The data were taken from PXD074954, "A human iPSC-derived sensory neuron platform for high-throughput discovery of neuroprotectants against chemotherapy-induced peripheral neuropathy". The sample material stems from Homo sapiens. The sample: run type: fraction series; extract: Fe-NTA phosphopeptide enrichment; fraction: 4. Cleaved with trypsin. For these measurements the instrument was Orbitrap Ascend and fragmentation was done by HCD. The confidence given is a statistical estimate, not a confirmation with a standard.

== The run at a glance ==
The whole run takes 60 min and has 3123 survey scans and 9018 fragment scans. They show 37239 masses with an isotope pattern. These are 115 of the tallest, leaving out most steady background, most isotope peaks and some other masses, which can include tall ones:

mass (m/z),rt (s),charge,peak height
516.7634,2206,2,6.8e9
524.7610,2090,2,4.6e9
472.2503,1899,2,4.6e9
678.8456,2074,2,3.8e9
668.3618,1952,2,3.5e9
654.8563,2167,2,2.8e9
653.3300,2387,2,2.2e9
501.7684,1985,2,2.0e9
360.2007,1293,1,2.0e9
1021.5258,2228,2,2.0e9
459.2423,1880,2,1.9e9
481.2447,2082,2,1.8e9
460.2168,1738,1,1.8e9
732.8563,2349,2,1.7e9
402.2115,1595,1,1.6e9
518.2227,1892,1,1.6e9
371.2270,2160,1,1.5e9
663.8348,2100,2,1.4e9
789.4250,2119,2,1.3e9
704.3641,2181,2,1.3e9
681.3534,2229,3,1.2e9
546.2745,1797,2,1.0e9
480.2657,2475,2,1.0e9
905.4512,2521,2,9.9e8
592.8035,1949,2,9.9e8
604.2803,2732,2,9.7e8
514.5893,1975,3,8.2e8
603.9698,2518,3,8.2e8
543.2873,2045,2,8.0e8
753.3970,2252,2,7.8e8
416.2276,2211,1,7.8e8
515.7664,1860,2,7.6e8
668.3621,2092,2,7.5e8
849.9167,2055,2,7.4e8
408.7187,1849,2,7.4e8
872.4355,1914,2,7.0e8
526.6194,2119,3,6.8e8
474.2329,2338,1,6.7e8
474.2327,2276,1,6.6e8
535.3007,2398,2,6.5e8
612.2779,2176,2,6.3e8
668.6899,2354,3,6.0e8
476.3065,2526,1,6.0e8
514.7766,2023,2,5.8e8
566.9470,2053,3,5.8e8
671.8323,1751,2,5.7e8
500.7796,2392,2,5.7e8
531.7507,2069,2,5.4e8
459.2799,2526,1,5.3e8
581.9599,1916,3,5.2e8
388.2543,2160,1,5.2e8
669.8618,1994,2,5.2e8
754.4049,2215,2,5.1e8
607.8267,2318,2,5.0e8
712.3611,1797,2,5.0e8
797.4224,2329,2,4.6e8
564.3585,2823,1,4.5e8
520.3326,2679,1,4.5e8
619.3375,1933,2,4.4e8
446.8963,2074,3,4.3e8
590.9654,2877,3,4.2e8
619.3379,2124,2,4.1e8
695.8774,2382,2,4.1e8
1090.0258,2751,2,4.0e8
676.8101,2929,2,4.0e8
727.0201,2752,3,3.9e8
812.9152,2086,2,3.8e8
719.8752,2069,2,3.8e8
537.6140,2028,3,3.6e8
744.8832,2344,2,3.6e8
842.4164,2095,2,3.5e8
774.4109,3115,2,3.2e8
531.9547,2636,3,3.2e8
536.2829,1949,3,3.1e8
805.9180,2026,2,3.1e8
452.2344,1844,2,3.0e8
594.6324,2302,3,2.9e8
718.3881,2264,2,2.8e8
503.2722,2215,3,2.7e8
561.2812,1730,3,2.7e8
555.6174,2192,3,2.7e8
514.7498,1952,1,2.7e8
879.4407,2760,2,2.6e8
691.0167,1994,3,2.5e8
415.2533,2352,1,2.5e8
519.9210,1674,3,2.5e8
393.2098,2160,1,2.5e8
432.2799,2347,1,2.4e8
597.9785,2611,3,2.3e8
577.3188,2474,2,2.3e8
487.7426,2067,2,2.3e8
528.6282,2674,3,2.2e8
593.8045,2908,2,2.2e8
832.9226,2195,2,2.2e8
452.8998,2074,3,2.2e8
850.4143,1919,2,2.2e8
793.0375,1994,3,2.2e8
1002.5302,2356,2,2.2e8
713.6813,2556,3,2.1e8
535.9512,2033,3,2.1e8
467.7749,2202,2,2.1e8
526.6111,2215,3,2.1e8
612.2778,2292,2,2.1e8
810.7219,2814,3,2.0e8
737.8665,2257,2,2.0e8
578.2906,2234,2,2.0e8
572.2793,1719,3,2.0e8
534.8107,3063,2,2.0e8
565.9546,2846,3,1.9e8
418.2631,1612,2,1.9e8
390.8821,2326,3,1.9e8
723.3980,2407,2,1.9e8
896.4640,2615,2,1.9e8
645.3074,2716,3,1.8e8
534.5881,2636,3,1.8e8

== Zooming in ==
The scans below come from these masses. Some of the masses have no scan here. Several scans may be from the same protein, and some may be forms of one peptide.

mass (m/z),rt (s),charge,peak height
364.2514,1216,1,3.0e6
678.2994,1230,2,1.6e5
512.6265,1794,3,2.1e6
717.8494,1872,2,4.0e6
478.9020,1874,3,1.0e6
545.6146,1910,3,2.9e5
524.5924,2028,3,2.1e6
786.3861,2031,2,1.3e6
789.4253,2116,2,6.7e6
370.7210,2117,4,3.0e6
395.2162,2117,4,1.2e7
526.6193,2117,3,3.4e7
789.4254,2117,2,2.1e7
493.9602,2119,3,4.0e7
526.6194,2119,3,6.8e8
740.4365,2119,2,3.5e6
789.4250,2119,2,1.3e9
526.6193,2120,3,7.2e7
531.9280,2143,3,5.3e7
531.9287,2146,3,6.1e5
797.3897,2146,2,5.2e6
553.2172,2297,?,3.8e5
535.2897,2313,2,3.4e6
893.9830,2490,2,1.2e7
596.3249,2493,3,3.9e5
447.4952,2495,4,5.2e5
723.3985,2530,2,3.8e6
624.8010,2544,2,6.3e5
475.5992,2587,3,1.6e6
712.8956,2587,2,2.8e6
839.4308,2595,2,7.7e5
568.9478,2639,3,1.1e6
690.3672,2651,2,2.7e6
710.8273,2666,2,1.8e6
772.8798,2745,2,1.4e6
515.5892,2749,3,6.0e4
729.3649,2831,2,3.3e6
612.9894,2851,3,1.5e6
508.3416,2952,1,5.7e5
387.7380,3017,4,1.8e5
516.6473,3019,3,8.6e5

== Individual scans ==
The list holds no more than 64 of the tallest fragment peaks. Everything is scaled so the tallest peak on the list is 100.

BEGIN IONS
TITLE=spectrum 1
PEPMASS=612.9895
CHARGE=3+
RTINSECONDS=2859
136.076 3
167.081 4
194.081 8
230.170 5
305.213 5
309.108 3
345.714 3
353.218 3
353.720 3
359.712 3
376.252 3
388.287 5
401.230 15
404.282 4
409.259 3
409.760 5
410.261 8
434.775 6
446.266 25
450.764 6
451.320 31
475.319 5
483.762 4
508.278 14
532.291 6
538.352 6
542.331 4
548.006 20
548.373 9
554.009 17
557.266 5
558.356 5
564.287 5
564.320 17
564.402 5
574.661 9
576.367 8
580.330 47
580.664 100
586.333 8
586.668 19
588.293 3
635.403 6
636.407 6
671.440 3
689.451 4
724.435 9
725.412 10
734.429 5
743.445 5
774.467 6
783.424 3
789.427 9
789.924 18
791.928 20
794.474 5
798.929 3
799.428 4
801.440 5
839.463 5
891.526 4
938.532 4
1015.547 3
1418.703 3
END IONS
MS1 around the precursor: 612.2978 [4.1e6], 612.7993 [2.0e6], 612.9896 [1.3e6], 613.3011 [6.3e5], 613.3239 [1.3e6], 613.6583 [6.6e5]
Explained peaks: no assignments
Leading candidate: no confident match

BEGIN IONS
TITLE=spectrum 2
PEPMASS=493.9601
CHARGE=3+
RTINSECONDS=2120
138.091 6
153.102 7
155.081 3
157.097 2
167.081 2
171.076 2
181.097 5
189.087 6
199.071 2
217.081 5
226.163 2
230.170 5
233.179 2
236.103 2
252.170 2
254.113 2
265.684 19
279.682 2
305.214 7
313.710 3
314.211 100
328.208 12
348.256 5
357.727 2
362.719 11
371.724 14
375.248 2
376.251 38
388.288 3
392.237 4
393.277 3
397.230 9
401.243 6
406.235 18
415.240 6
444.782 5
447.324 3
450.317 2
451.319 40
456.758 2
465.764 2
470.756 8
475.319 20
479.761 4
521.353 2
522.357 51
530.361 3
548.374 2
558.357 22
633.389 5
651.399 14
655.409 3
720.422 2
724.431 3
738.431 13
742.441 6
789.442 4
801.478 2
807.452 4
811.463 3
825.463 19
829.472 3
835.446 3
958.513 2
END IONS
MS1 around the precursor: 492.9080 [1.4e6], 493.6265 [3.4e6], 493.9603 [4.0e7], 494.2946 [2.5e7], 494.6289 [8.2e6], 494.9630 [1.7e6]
Explained peaks:
451.319	y1 +K(tmtpro)
226.163	y1 2+
522.357	y2 +A
651.399	y3 +E
738.431	y4 +S
825.463	y5 +S
376.251	b1 +(tmtpro)-A
475.319	b2 +V
558.357	b3 +T(-h2o)
655.409	b4 +P
742.441	b5 +S
829.472	b6 +S
958.513	b7 +E
633.389	y3-H2O
720.422	y4-H2O
807.452	y5-H2O
724.431	b5-H2O
811.463	b6-H2O
348.256	a1
447.324	a2
530.361	a3
801.478	a6
153.102	int(T(-h2o)P-CO)
181.097	int(T(-h2o)P)
189.087	int(SE-CO)
199.071	int(SE-H2O)
217.081	int(SE)
305.214	whole tag
Leading candidate: (tmtpro)-AVT(-h2o)PSSEAK(tmtpro) (0.90)

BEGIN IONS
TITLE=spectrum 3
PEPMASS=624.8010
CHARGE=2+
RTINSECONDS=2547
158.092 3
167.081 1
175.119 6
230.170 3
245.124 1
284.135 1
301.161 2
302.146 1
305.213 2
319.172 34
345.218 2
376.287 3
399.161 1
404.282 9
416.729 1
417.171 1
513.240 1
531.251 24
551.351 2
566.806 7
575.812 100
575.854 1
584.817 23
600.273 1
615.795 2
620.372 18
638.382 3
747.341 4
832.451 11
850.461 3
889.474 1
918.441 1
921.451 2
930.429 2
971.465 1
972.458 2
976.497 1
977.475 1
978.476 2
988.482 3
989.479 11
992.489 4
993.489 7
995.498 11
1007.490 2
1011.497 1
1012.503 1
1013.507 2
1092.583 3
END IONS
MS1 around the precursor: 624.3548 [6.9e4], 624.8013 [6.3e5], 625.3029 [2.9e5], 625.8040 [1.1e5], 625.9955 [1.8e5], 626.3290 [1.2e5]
Explained peaks:
175.119	y1 +R
319.172	y3 +GS
531.251	y5 +PD
404.282	b1 +(tmtpro)-V
551.351	b2 +F
930.429	b5 +S(ph)PD
158.092	y1-NH3
245.124	y2-NH3
301.161	y3-H2O
302.146	y3-NH3
417.171	y4-NH3
513.240	y5-H2O
600.273	y6-H3PO4
747.341	y7-H3PO4
620.372	b3-H3PO4
832.451	b5-H3PO4
889.474	b6-H3PO4
976.497	b7-H3PO4
376.287	a1
575.812	parent-H3PO4 2+
615.795	parent-H2O 2+
305.213	whole tag
Leading candidate: (tmtpro)-VFS(ph)PDGSR (0.99)

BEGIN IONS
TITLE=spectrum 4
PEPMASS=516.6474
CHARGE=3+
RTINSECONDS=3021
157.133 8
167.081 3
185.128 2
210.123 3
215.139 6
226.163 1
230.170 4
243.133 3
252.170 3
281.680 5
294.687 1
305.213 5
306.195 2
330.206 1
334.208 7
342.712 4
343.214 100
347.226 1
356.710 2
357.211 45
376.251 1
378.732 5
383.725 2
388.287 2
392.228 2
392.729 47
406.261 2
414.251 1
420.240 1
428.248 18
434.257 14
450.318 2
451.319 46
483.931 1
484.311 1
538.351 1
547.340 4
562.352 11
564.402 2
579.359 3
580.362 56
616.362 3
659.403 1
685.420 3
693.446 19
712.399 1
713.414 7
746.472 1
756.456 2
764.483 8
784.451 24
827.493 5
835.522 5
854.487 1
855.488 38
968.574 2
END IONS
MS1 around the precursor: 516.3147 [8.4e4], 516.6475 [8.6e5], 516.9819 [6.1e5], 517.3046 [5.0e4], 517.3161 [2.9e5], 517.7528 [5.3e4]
Explained peaks:
451.319	y1 +K(tmtpro)
226.163	y1 2+
580.362	y2 +E
693.446	y3 +L
347.226	y3 2+
764.483	y4 +A
835.522	y5 +A
434.257	b1 +(tmtpro)-E
547.340	b2 +L
616.362	b3 +S(-h2o)
713.414	b4 +P
784.451	b5 +A
855.488	b6 +A
968.574	b7 +L
562.352	y2-H2O
281.680	y2-H2O 2+
746.472	y4-H2O
406.261	a1
685.420	a4
756.456	a5
827.493	a6
157.133	int(AL-CO)
167.081	int(S(-h2o)P)
185.128	int(AL)
215.139	int(LE-CO)
243.133	int(LE)
305.213	whole tag
Leading candidate: (tmtpro)-ELS(-h2o)PAALEK(tmtpro) (0.85)

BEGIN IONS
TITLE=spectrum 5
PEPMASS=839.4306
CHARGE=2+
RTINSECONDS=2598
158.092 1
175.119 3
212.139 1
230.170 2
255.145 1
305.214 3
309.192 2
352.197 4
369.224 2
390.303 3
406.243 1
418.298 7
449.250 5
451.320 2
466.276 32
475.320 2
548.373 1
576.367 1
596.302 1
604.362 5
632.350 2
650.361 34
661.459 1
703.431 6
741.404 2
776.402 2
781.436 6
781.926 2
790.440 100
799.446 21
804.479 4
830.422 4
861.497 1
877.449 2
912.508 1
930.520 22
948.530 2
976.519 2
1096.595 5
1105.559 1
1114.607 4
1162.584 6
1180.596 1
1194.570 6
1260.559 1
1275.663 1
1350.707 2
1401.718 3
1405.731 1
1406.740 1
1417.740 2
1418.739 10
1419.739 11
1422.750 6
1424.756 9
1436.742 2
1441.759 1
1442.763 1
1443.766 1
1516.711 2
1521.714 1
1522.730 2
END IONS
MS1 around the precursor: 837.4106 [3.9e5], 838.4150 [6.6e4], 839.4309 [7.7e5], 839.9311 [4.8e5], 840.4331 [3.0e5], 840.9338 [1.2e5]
Explained peaks:
175.119	y1 +R
369.224	y3 +PP
466.276	y4 +P
650.361	y6 +PS
1260.559	y12
418.298	b1 +(tmtpro)-L
475.320	b2 +G
604.362	b3 +E
703.431	b4 +V
804.479	b5 +T
861.497	b6 +G
158.092	y1-NH3
255.145	y2-NH3
352.197	y3-NH3
449.250	y4-NH3
632.350	y6-H2O
776.402	y8-H3PO4
877.449	y9-H3PO4
976.519	y10-H3PO4
1105.559	y11-H3PO4
1162.584	y12-H3PO4
930.520	b7-H3PO4
1114.607	b9-H3PO4
1194.570	b9-H2O
390.303	a1
576.367	a3
790.440	parent-H3PO4 2+
830.422	parent-H2O 2+
305.214	whole tag
Leading candidate: (tmtpro)-LGEVTGS(ph)PSPPPR (0.90) or (tmtpro)-LGEVTGSPS(ph)PPPR (0.10)
Positional isomers that this scan does not fully resolve.

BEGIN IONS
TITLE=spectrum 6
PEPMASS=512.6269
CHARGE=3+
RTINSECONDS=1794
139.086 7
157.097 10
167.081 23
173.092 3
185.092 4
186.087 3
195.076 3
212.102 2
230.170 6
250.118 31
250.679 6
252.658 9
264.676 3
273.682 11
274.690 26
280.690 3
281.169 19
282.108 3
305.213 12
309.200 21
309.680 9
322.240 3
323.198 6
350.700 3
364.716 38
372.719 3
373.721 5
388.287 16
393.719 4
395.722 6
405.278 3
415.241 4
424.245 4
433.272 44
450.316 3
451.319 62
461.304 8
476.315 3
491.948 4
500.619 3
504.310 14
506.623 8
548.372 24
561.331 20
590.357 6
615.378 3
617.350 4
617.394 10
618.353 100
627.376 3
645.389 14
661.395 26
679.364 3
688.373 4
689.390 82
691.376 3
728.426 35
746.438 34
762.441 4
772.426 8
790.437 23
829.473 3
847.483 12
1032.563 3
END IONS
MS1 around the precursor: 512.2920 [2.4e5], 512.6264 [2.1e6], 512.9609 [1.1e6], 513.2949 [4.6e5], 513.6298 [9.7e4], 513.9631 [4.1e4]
Explained peaks:
451.319	y1 +K(tmtpro)
548.372	y2 +P
274.690	y2 2+
617.394	y3 +S(-h2o)
309.200	y3 2+
746.438	y4 +E
373.721	y4 2+
847.483	y5 +T
424.245	y5 2+
1032.563	y8 +GGA
433.272	b1 +(tmtpro)-Q
504.310	b2 +A
561.331	b3 +G
618.353	b4 +G
689.390	b5 +A
790.437	b6 +T
728.426	y4-H2O
364.716	y4-H2O 2+
829.473	y5-H2O
415.241	y5-H2O 2+
772.426	b6-H2O
405.278	a1
476.315	a2
590.357	a4
661.395	a5
762.441	a6
506.623	parent-H2O 3+
139.086	int(S(-h2o)P-CO)
167.081	int(S(-h2o)P)
173.092	int(AT)
186.087	int(AGG)
305.213	whole tag
Leading candidate: (tmtpro)-QAGGATES(-h2o)PK(tmtpro) (0.90)

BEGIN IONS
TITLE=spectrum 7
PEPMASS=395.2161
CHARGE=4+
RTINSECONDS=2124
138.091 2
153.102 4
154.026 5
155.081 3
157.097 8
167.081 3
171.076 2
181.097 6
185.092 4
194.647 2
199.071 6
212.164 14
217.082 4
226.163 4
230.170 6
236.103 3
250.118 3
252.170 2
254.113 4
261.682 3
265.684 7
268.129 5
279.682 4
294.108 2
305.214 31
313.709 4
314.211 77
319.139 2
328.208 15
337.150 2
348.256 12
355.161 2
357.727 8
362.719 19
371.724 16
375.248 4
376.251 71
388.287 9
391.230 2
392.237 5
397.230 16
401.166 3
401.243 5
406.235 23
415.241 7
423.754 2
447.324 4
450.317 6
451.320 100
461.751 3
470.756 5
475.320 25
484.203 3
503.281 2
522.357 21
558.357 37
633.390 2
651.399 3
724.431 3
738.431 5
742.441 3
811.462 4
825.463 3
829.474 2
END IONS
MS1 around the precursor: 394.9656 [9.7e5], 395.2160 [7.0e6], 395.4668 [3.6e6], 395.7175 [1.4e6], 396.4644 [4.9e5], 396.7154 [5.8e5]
Against scan 2, the neutral mass is about 97.98 Da heavier. Shared peaks include that scan's b1, b2, y1, y1 2+, y2, y3, y4 and y5.
Explained peaks:
451.320	y1 +K(tmtpro)
226.163	y1 2+
522.357	y2 +A
261.682	y2 2+
651.399	y3 +E
738.431	y4 +S
825.463	y5 +S
376.251	b1 +(tmtpro)-A
475.320	b2 +V
633.390	y3-H2O
503.281	y7-H3PO4 2+
558.357	b3-H3PO4
742.441	b5-H3PO4
829.474	b6-H3PO4
348.256	a1
447.324	a2
157.097	int(PS-CO)
167.081	int(PS-H2O)
185.092	int(PS)
199.071	int(SE-H2O)
217.082	int(SE)
401.166	int(PSSE)
305.214	whole tag
Leading candidate: (tmtpro)-AVT(ph)PSSEAK(tmtpro) (0.99)

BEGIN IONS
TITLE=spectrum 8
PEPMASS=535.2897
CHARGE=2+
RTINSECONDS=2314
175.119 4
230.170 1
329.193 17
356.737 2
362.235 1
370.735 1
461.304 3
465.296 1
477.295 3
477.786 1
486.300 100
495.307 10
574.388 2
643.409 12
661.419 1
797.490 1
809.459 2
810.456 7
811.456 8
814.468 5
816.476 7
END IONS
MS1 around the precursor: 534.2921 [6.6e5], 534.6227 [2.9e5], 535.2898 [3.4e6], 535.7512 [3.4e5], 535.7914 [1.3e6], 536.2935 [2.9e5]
Explained peaks:
175.119	y1 +R
329.193	y3 +PG
362.235	b1 +(tmtpro)-G
461.304	b2 +V
574.388	b3 +L
643.409	b4-H3PO4
797.490	b6-H3PO4
486.300	parent-H3PO4 2+
Leading candidate: (tmtpro)-GVLS(ph)PGR (0.98)

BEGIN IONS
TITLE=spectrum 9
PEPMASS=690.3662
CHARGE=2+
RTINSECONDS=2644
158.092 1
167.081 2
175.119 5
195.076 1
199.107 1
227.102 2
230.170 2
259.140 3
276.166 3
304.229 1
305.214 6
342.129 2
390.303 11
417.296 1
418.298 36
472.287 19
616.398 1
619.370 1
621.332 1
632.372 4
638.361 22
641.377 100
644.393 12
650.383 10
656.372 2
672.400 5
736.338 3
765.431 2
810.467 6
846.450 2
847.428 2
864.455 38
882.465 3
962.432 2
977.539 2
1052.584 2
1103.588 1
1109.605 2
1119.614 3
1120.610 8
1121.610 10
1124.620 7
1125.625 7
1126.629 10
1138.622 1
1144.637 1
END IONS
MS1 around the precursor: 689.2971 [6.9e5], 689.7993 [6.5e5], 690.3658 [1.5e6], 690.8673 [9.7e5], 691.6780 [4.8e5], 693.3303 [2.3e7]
Explained peaks:
175.119	y1 +R
276.166	y2 +T
472.287	y4 +PV
736.338	y6 +PS(ph)
962.432	y8 +PE
418.298	b1 +(tmtpro)-I
644.393	b3 +PE
158.092	y1-NH3
259.140	y2-NH3
638.361	y6-H3PO4
864.455	y8-H3PO4
810.467	b5-H3PO4
390.303	a1
616.398	a3
641.377	parent-H3PO4 2+
199.107	int(PE-CO)
227.102	int(PE)
305.214	whole tag
Leading candidate: (tmtpro)-IPEPS(ph)PVTR (0.99)

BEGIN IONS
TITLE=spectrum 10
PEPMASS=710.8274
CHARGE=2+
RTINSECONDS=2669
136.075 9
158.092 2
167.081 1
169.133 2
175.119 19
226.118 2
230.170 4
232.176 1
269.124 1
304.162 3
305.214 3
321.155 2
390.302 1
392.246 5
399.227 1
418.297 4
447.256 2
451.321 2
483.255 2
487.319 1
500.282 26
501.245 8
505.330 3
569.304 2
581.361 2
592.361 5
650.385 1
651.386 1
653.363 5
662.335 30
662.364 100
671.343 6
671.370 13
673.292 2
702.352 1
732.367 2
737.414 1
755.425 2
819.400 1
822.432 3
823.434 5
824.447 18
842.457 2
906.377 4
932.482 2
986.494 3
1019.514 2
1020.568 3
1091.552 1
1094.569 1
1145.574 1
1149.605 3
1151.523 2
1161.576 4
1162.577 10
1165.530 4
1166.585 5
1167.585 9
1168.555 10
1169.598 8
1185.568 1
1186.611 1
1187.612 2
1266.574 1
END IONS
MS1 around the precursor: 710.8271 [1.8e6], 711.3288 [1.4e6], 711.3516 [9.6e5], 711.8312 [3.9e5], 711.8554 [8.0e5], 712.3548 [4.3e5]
Explained peaks:
175.119	y1 +R
501.245	y3 +YY
673.292	y5 +GD
418.297	b1 +(tmtpro)-I
581.361	b2 +Y
158.092	y1-NH3
321.155	y2-NH3
650.385	b3-H3PO4
822.432	b5-H3PO4
390.302	a1
136.075	Imm-Y
305.214	whole tag
Leading candidate: (tmtpro)-IYS(ph)GDYYR (0.80) or (tmtpro)-LYS(ph)GDYYR (0.10)
Leucine and isoleucine cannot be told apart here.

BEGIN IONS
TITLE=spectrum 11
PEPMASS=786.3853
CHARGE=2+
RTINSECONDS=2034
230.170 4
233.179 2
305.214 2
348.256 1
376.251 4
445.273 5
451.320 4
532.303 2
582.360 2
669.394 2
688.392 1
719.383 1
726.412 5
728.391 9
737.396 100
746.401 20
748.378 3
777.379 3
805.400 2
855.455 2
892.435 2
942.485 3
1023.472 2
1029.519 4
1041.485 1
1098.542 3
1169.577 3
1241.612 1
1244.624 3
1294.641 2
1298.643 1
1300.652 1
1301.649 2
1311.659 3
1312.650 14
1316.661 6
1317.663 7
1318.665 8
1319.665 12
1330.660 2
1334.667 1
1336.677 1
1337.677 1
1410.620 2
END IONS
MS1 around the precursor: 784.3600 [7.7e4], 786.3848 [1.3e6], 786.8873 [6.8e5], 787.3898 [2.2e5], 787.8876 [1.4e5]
Explained peaks:
451.320	y1 +K(tmtpro)
582.360	y2 +M
669.394	y3 +S
726.412	y4 +G
855.455	y5 +E
942.485	y6 +S
1029.519	y7 +S
376.251	b1 +(tmtpro)-A
1098.542	y8-H3PO4
445.273	b2-H3PO4
532.303	b3-H3PO4
748.378	b5-H3PO4
805.400	b6-H3PO4
892.435	b7-H3PO4
1023.472	b8-H3PO4
348.256	a1
737.396	parent-H3PO4 2+
777.379	parent-H2O 2+
305.214	whole tag
Leading candidate: (tmtpro)-AS(ph)SSEGSMK(tmtpro) (0.98)

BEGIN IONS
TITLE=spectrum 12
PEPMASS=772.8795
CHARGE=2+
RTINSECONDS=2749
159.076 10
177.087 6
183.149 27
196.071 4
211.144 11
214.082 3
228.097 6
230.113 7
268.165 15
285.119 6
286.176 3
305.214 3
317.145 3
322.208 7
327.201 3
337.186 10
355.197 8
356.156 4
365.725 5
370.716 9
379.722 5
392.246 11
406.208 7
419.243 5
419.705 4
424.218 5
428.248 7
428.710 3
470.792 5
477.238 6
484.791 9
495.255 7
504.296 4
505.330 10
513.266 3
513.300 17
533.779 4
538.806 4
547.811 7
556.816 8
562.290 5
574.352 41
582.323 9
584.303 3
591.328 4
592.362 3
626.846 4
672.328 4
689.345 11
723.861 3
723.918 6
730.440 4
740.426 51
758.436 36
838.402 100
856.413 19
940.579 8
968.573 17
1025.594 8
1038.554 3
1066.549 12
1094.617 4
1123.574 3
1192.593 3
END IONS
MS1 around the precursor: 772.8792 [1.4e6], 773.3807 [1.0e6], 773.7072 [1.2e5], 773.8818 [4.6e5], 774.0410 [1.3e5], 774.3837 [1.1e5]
Explained peaks:
177.087	y2 +AS
689.345	y8
392.246	b1 +(tmtpro)-S
505.330	b2 +L
672.328	b3 +S(ph)
856.413	b5 +PS
1066.549	b7 +PL
1123.574	b8 +G
159.076	y2-H2O
230.113	y3-H2O
317.145	y4-H2O
574.352	b3-H3PO4
758.436	b5-H3PO4
838.402	b5-H2O
968.573	b7-H3PO4
1025.594	b8-H3PO4
1192.593	b9-H2O
1038.554	a7
183.149	int(PL-CO)
211.144	int(PL)
268.165	int(PLG)
355.197	int(SPLG)
513.266	int(PLGSSA)
305.214	whole tag
Leading candidate: (tmtpro)-SLS(ph)PSPLGSSAAS (0.99)

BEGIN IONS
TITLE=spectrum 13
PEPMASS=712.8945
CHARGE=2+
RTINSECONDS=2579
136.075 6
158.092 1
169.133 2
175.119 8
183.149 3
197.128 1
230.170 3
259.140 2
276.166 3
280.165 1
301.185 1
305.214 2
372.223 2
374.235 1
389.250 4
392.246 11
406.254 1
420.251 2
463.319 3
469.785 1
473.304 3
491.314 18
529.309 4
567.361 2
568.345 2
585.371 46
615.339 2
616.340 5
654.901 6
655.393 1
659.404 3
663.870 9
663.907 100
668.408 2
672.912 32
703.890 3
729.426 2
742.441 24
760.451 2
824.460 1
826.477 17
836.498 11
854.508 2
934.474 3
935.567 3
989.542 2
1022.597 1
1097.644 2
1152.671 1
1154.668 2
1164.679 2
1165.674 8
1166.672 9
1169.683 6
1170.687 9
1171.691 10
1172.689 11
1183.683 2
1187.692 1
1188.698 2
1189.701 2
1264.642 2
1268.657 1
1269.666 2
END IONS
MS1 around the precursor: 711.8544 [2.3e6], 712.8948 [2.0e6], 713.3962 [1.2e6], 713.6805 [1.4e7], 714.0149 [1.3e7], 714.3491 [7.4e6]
Explained peaks:
175.119	y1 +R
276.166	y2 +T
389.250	y3 +L
585.371	y5 +PV
934.474	y8 +PAT(ph)
392.246	b1 +(tmtpro)-S
491.314	b2 +V
659.404	b4 +PA
158.092	y1-NH3
259.140	y2-NH3
372.223	y3-NH3
567.361	y5-H2O
568.345	y5-NH3
668.408	y6-H3PO4
836.498	y8-H3PO4
935.567	y9-H3PO4
473.304	b2-H2O
742.441	b5-H3PO4
463.319	a2
663.907	parent-H3PO4 2+
703.890	parent-H2O 2+
169.133	int(VP-CO)
197.128	int(VP)
305.214	whole tag
Leading candidate: (tmtpro)-SVPAT(ph)PVLTR (0.99)

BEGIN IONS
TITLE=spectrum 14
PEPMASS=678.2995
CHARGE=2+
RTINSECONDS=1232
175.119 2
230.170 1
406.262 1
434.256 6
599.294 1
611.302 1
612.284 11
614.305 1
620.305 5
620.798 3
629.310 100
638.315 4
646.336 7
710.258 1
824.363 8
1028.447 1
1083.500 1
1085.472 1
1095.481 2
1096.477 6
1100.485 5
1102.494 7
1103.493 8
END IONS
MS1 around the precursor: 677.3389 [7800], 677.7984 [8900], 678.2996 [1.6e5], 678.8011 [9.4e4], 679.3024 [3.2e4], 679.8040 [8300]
Explained peaks:
175.119	y1 +R
710.258	y6
434.256	b1 +(tmtpro)-E
646.336	b3 +PD
612.284	y6-H3PO4
824.363	y8-H3PO4
1083.500	b8-H3PO4
406.262	a1
629.310	parent-H3PO4 2+
Leading candidate: (tmtpro)-EPDS(ph)GSHSR (0.30) or (tmtpro)-EPDSGSHS(ph)R (0.30) or (tmtpro)-EPDSGS(ph)HSR (0.25)
Positional isomers that this scan does not fully resolve.

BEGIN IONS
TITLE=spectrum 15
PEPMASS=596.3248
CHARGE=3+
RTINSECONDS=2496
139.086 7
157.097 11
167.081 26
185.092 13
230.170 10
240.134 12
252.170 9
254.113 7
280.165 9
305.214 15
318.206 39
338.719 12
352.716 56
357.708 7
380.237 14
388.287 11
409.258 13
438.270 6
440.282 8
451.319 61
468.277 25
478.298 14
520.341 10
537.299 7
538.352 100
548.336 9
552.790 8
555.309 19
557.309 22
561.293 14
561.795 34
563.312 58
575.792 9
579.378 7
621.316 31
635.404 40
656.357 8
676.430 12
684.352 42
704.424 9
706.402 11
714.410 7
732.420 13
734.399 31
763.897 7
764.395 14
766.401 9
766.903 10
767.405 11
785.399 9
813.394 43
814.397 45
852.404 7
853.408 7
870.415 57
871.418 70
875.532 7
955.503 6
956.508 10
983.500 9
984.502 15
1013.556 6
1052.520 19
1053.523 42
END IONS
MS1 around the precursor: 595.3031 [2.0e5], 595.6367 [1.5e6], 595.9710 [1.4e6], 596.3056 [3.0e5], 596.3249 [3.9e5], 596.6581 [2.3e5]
Explained peaks:
451.319	y1 +K(tmtpro)
579.378	y2 +Q
676.430	y3 +P
338.719	y3 2+
956.508	y5 +VT(ph)
621.316	b3 +(tmtpro)-SDN
734.399	b4 +I
380.237	y4-H3PO4 2+
478.298	y6-H3PO4 2+
1013.556	b7-H3PO4
706.402	a4
305.214	whole tag
Leading candidate: (tmtpro)-SDNIPVT(ph)PQK(tmtpro) (0.99)

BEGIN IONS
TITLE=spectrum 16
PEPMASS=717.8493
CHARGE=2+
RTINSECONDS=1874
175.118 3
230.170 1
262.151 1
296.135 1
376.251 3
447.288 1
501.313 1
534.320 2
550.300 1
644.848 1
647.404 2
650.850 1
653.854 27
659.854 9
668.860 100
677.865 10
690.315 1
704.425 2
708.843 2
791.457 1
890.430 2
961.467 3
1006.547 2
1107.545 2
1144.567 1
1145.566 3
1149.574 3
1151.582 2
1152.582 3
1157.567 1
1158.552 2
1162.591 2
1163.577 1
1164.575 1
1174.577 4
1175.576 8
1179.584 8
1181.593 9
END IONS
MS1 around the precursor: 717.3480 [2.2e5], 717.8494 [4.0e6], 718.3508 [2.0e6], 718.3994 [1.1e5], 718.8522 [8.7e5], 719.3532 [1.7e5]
Explained peaks:
175.118	y1 +R
262.151	y2 +S
376.251	b1 +(tmtpro)-A
447.288	b2 +A
534.320	b3 +S
647.404	b4 +L
704.425	b5 +G
791.457	b6 +S
1006.547	b8 +SQ
690.315	y7-H3PO4
890.430	y9-H3PO4
961.467	y10-H3PO4
1162.591	b10-H3PO4
668.860	parent-H3PO4 2+
708.843	parent-H2O 2+
Leading candidate: (tmtpro)-AASLGSSQS(ph)SR (0.85) or (tmtpro)-AASLGSS(ph)QSSR (0.05) or (tmtpro)-AASLGSSQSS(ph)R (0.05)
Positional isomers that this scan does not fully resolve.

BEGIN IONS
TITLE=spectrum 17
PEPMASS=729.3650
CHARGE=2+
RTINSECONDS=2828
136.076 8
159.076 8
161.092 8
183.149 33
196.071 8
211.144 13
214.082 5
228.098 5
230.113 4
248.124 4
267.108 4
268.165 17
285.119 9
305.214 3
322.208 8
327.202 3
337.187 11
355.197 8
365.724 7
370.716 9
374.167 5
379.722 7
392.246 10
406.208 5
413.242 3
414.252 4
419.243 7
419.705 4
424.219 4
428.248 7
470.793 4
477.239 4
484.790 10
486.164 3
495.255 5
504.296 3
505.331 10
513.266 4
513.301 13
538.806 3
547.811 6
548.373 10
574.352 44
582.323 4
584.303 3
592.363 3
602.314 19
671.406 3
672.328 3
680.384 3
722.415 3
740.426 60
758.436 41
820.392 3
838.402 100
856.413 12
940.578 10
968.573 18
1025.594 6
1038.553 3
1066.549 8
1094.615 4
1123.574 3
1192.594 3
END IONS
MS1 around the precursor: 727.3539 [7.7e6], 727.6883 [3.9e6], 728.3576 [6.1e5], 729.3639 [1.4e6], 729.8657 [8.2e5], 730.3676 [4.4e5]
Against scan 12, the neutral mass is about 87.03 Da lighter. Shared peaks include that scan's b1, b2, b3, b5, b7 and b8. Shifted by that mass: that scan's y8 to 602.314 (y7 here).
Explained peaks:
161.092	y2 +AA
248.124	y3 +S
602.314	y7
392.246	b1 +(tmtpro)-S
505.331	b2 +L
672.328	b3 +S(ph)
856.413	b5 +PS
1066.549	b7 +PL
1123.574	b8 +G
230.113	y3-H2O
374.167	y5-H2O
584.303	y7-H2O
574.352	b3-H3PO4
671.406	b4-H3PO4
758.436	b5-H3PO4
838.402	b5-H2O
968.573	b7-H3PO4
1025.594	b8-H3PO4
1192.594	b9-H2O
1038.553	a7
159.076	int(SA)
183.149	int(PL-CO)
211.144	int(PL)
268.165	int(PLG)
355.197	int(SPLG)
513.266	int(PLGSSA)
305.214	whole tag
Leading candidate: (tmtpro)-SLS(ph)PSPLGSSAA (0.99)

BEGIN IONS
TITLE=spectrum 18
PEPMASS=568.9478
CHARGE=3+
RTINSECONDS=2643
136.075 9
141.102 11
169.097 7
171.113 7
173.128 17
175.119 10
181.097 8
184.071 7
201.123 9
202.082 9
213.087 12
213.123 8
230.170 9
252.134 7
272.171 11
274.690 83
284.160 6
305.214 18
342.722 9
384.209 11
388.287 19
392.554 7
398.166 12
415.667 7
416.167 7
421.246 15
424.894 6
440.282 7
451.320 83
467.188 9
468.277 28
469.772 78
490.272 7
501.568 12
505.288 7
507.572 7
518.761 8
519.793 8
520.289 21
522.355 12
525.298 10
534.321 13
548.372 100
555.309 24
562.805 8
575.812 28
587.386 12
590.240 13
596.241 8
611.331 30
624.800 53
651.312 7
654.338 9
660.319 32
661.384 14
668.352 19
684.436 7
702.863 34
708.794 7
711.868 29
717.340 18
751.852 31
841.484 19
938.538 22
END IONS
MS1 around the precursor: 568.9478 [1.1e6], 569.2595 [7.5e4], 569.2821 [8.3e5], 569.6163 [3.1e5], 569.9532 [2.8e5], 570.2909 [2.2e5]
Explained peaks: no assignments
Leading candidate: unidentified

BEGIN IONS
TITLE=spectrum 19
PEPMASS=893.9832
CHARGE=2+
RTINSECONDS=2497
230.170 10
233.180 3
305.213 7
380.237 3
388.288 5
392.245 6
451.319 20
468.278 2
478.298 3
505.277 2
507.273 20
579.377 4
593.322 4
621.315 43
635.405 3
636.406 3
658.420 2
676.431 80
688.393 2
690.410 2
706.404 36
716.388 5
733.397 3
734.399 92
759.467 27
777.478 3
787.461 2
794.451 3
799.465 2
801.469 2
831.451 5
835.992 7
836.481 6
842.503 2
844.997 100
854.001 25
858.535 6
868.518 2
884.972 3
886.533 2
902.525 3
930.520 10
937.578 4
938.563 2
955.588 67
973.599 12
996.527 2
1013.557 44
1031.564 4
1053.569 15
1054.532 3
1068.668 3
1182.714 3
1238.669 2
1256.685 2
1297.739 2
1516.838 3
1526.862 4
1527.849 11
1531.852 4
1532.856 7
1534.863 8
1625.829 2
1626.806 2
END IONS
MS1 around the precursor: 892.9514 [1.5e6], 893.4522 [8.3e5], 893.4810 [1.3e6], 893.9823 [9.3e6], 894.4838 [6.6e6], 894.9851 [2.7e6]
The same neutral mass as scan 15, in a different charge state and at about the same time. Shared peaks include that scan's b3, b4, y1, y2 and y3.
Explained peaks:
451.319	y1 +K(tmtpro)
579.377	y2 +Q
676.431	y3 +P
1053.569	y6 +PVT(ph)
392.245	b1 +(tmtpro)-S
507.273	b2 +D
621.315	b3 +N
734.399	b4 +I
831.451	b5 +P
930.520	b6 +V
658.420	y3-H2O
759.467	y4-H3PO4
858.535	y5-H3PO4
955.588	y6-H3PO4
478.298	y6-H3PO4 2+
1068.668	y7-H3PO4
1182.714	y8-H3PO4
1297.739	y9-H3PO4
716.388	b4-H2O
1013.557	b7-H3PO4
1238.669	b9-H3PO4
593.322	a3
706.404	a4
902.525	a6
844.997	parent-H3PO4 2+
884.972	parent-H2O 2+
305.213	whole tag
Leading candidate: (tmtpro)-SDNIPVT(ph)PQK(tmtpro) (0.99)

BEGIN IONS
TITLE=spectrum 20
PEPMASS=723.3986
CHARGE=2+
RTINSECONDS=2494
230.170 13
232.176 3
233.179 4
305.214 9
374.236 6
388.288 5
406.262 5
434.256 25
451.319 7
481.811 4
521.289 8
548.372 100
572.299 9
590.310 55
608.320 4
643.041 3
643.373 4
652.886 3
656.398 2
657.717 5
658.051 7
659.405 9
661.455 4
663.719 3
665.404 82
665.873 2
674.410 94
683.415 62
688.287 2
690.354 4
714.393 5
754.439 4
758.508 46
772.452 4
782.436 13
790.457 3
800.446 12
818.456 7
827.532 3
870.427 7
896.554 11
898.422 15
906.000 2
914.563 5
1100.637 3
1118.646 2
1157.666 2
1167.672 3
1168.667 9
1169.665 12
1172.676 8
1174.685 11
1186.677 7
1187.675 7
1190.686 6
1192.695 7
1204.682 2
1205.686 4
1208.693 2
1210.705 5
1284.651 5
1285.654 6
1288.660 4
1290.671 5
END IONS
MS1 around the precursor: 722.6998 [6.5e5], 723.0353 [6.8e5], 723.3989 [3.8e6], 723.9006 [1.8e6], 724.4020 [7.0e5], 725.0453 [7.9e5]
Explained peaks:
451.319	y1 +K(tmtpro)
548.372	y2 +P
661.455	y3 +L
758.508	y4 +P
434.256	b1 +(tmtpro)-E
521.289	b2 +S
688.287	b3 +S(ph)
898.422	b5 +PL
827.532	y5-H3PO4
914.563	y6-H3PO4
590.310	b3-H3PO4
800.446	b5-H3PO4
406.262	a1
870.427	a5
674.410	parent-H3PO4 2+
714.393	parent-H2O 2+
305.214	whole tag
Leading candidate: (tmtpro)-ESS(ph)PLPK(tmtpro) (0.99)

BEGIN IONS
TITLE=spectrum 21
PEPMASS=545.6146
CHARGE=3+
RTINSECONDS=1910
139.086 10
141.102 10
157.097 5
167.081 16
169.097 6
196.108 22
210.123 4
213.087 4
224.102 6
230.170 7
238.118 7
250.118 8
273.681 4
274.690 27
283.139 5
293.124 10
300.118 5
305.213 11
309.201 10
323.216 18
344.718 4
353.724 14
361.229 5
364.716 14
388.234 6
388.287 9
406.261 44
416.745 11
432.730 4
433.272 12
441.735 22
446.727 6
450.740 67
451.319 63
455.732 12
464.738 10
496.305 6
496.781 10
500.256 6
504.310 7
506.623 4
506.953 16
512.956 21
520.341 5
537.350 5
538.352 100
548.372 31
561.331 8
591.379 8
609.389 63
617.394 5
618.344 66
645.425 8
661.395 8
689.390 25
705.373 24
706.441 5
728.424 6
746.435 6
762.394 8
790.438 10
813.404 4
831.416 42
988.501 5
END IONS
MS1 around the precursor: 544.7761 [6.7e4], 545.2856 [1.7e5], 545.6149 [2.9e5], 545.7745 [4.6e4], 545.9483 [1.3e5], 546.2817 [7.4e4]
Explained peaks:
451.319	y1 +K(tmtpro)
548.372	y2 +P
274.690	y2 2+
433.272	b1 +(tmtpro)-Q
504.310	b2 +A
561.331	b3 +G
689.390	b5 +GA
790.438	b6 +T
617.394	y3-H3PO4
309.201	y3-H3PO4 2+
746.435	y4-H3PO4
988.501	b8-H3PO4
661.395	a5
305.213	whole tag
Leading candidate: (tmtpro)-QAGGATES(ph)PK(tmtpro) with an M+1 precursor (0.90)

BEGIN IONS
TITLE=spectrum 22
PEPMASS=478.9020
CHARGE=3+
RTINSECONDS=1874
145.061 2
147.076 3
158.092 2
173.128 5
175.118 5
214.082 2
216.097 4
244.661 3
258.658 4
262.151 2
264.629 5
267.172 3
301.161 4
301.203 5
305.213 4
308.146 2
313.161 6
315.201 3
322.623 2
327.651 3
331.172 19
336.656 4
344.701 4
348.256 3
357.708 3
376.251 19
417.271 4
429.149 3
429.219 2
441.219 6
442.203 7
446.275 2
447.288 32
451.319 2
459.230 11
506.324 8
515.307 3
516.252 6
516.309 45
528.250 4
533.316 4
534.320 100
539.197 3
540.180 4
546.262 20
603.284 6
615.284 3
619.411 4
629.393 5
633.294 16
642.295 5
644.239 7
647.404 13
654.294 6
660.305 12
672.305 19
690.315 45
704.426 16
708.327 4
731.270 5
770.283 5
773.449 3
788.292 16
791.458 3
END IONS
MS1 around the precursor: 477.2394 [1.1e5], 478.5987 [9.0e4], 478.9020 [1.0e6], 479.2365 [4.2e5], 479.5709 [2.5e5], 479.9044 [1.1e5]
Same neutral mass as scan 16, in a different charge state and at about the same time. Shared peaks include that scan's b1, b2, b3, b4, b5, b6, y1 and y2.
Explained peaks:
175.118	y1 +R
262.151	y2 +S
429.149	y3 +S(ph)
644.239	y5 +SQ
322.623	y5 2+
731.270	y6 +S
788.292	y7 +G
376.251	b1 +(tmtpro)-A
447.288	b2 +A
534.320	b3 +S
647.404	b4 +L
704.426	b5 +G
791.458	b6 +S
158.092	y1-NH3
331.172	y3-H3PO4
459.230	y4-H3PO4
539.197	y4-H2O
540.180	y4-NH3
546.262	y5-H3PO4
633.294	y6-H3PO4
690.315	y7-H3PO4
770.283	y7-H2O
516.309	b3-H2O
629.393	b4-H2O
773.449	b6-H2O
348.256	a1
506.324	a3
619.411	a4
145.061	int(GS)
216.097	int(SQ)
305.213	whole tag
Leading candidate: (tmtpro)-AASLGSSQS(ph)SR (0.65) or (tmtpro)-AASLGSSQSS(ph)R (0.35)
Positional isomers that this scan does not fully resolve.

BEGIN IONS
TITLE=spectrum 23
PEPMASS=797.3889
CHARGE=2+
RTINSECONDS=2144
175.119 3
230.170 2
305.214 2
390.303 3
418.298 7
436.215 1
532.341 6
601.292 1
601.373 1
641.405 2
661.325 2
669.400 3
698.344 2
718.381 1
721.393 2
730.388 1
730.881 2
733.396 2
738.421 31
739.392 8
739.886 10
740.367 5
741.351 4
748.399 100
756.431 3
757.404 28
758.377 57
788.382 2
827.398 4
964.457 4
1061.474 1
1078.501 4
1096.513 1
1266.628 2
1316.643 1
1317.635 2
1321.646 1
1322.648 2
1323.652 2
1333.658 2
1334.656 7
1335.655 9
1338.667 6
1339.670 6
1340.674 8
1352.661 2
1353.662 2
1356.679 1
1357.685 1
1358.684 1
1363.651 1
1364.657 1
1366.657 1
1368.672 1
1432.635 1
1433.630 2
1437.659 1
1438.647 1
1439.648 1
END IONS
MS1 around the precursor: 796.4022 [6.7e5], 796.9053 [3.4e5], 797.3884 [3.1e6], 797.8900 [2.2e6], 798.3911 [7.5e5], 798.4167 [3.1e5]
Explained peaks:
175.119	y1 +R
436.215	y4 +SSS
661.325	y6 +PQ
758.377	y7 +P
418.298	b1 +(tmtpro)-L
532.341	b2 +N
669.400	b3 +H
740.367	y7-H2O
741.351	y7-NH3
827.398	y8-H3PO4
964.457	y9-H3PO4
1078.501	y10-H3PO4
738.421	b4-H3PO4
390.303	a1
641.405	a3
748.399	parent-H3PO4 2+
788.382	parent-H2O 2+
305.214	whole tag
Leading candidate: (tmtpro)-LNHS(ph)PPQSSSR (0.99)

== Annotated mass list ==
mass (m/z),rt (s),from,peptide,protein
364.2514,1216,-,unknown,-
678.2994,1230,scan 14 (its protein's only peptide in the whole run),(tmtpro)-EPDS(ph)GSHSR (site uncertain),WWTR1 (rests on one peptide)
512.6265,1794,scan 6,(tmtpro)-QAGGATES(-h2o)PK(tmtpro),PCDH9
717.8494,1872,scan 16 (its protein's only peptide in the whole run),(tmtpro)-AASLGSSQS(ph)SR (site uncertain),CAST (rests on one peptide)
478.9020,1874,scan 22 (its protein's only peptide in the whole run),(tmtpro)-AASLGSSQS(ph)SR (site uncertain),CAST (rests on one peptide)
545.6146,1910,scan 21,(tmtpro)-QAGGATES(ph)PK(tmtpro) with an M+1 precursor,PCDH9
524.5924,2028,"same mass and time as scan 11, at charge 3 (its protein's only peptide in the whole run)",(tmtpro)-AS(ph)SSEGSMK(tmtpro),HMGXB4 (rests on one peptide)
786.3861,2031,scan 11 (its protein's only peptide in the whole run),(tmtpro)-AS(ph)SSEGSMK(tmtpro),HMGXB4 (rests on one peptide)
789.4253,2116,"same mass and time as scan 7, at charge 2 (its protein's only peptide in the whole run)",(tmtpro)-AVT(ph)PSSEAK(tmtpro),ATXN2 (rests on one peptide)
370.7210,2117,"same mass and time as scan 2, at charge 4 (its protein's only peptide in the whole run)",(tmtpro)-AVT(-h2o)PSSEAK(tmtpro),ATXN2 (rests on one peptide)
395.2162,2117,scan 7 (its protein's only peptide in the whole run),(tmtpro)-AVT(ph)PSSEAK(tmtpro),ATXN2 (rests on one peptide)
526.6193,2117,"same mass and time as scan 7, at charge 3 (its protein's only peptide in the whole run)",(tmtpro)-AVT(ph)PSSEAK(tmtpro),ATXN2 (rests on one peptide)
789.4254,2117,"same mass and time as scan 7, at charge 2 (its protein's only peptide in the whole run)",(tmtpro)-AVT(ph)PSSEAK(tmtpro),ATXN2 (rests on one peptide)
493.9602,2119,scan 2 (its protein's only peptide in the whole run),(tmtpro)-AVT(-h2o)PSSEAK(tmtpro),ATXN2 (rests on one peptide)
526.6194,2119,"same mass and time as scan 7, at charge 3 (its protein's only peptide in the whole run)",(tmtpro)-AVT(ph)PSSEAK(tmtpro),ATXN2 (rests on one peptide)
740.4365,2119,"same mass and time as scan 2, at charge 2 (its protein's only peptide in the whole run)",(tmtpro)-AVT(-h2o)PSSEAK(tmtpro),ATXN2 (rests on one peptide)
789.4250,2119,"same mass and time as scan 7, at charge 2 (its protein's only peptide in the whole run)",(tmtpro)-AVT(ph)PSSEAK(tmtpro),ATXN2 (rests on one peptide)
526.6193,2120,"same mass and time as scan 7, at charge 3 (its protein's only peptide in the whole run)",(tmtpro)-AVT(ph)PSSEAK(tmtpro),ATXN2 (rests on one peptide)
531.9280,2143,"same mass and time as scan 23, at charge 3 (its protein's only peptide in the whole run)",(tmtpro)-LNHS(ph)PPQSSSR,RBM26 (rests on one peptide)
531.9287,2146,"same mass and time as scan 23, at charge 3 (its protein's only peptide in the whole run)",(tmtpro)-LNHS(ph)PPQSSSR,RBM26 (rests on one peptide)
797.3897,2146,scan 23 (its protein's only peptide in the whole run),(tmtpro)-LNHS(ph)PPQSSSR,RBM26 (rests on one peptide)
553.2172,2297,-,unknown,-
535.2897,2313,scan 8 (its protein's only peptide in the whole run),(tmtpro)-GVLS(ph)PGR,PPIP5K1 (rests on one peptide)
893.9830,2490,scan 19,(tmtpro)-SDNIPVT(ph)PQK(tmtpro),PCDH9
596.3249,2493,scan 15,(tmtpro)-SDNIPVT(ph)PQK(tmtpro),PCDH9
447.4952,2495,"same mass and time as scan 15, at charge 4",(tmtpro)-SDNIPVT(ph)PQK(tmtpro),PCDH9
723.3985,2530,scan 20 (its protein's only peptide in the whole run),(tmtpro)-ESS(ph)PLPK(tmtpro),ZNF532 (rests on one peptide)
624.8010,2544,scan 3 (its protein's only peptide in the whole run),(tmtpro)-VFS(ph)PDGSR,CDK20 (rests on one peptide)
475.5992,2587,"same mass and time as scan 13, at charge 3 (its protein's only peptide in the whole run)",(tmtpro)-SVPAT(ph)PVLTR,CCDC120 (rests on one peptide)
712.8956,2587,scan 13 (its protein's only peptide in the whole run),(tmtpro)-SVPAT(ph)PVLTR,CCDC120 (rests on one peptide)
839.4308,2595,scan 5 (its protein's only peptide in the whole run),(tmtpro)-LGEVTGS(ph)PSPPPR (site uncertain),SORBS2 (or a close relative) (rests on one peptide)
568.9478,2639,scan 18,unknown,-
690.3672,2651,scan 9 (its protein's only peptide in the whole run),(tmtpro)-IPEPS(ph)PVTR,KIF21A (rests on one peptide)
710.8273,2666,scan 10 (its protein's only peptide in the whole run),(tmtpro)-IYS(ph)GDYYR (I or L uncertain),TYRO3 (or a close relative) (rests on one peptide)
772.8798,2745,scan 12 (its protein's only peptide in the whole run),(tmtpro)-SLS(ph)PSPLGSSAAS,FCHO1 (rests on one peptide)
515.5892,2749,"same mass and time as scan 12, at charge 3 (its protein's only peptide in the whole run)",(tmtpro)-SLS(ph)PSPLGSSAAS,FCHO1 (rests on one peptide)
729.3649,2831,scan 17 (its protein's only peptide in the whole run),(tmtpro)-SLS(ph)PSPLGSSAA,FCHO1 (rests on one peptide)
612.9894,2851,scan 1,unknown,-
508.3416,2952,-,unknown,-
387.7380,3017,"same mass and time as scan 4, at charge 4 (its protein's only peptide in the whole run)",(tmtpro)-ELS(-h2o)PAALEK(tmtpro),SURF6 (rests on one peptide)
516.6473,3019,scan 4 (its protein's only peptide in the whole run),(tmtpro)-ELS(-h2o)PAALEK(tmtpro),SURF6 (rests on one peptide)

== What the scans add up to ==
- Scans 6, 15, 19 and 21: 2 peptides of Protocadherin-9 (PCDH9, Q9HC56). These scans cover residues 1019-1028 and 1224-1233 of its 1237 residues.
- Scans 12 and 17: 2 peptides of F-BAR domain only protein 1 (FCHO1, O14526). These scans cover residues 583-595 of its 889 residues.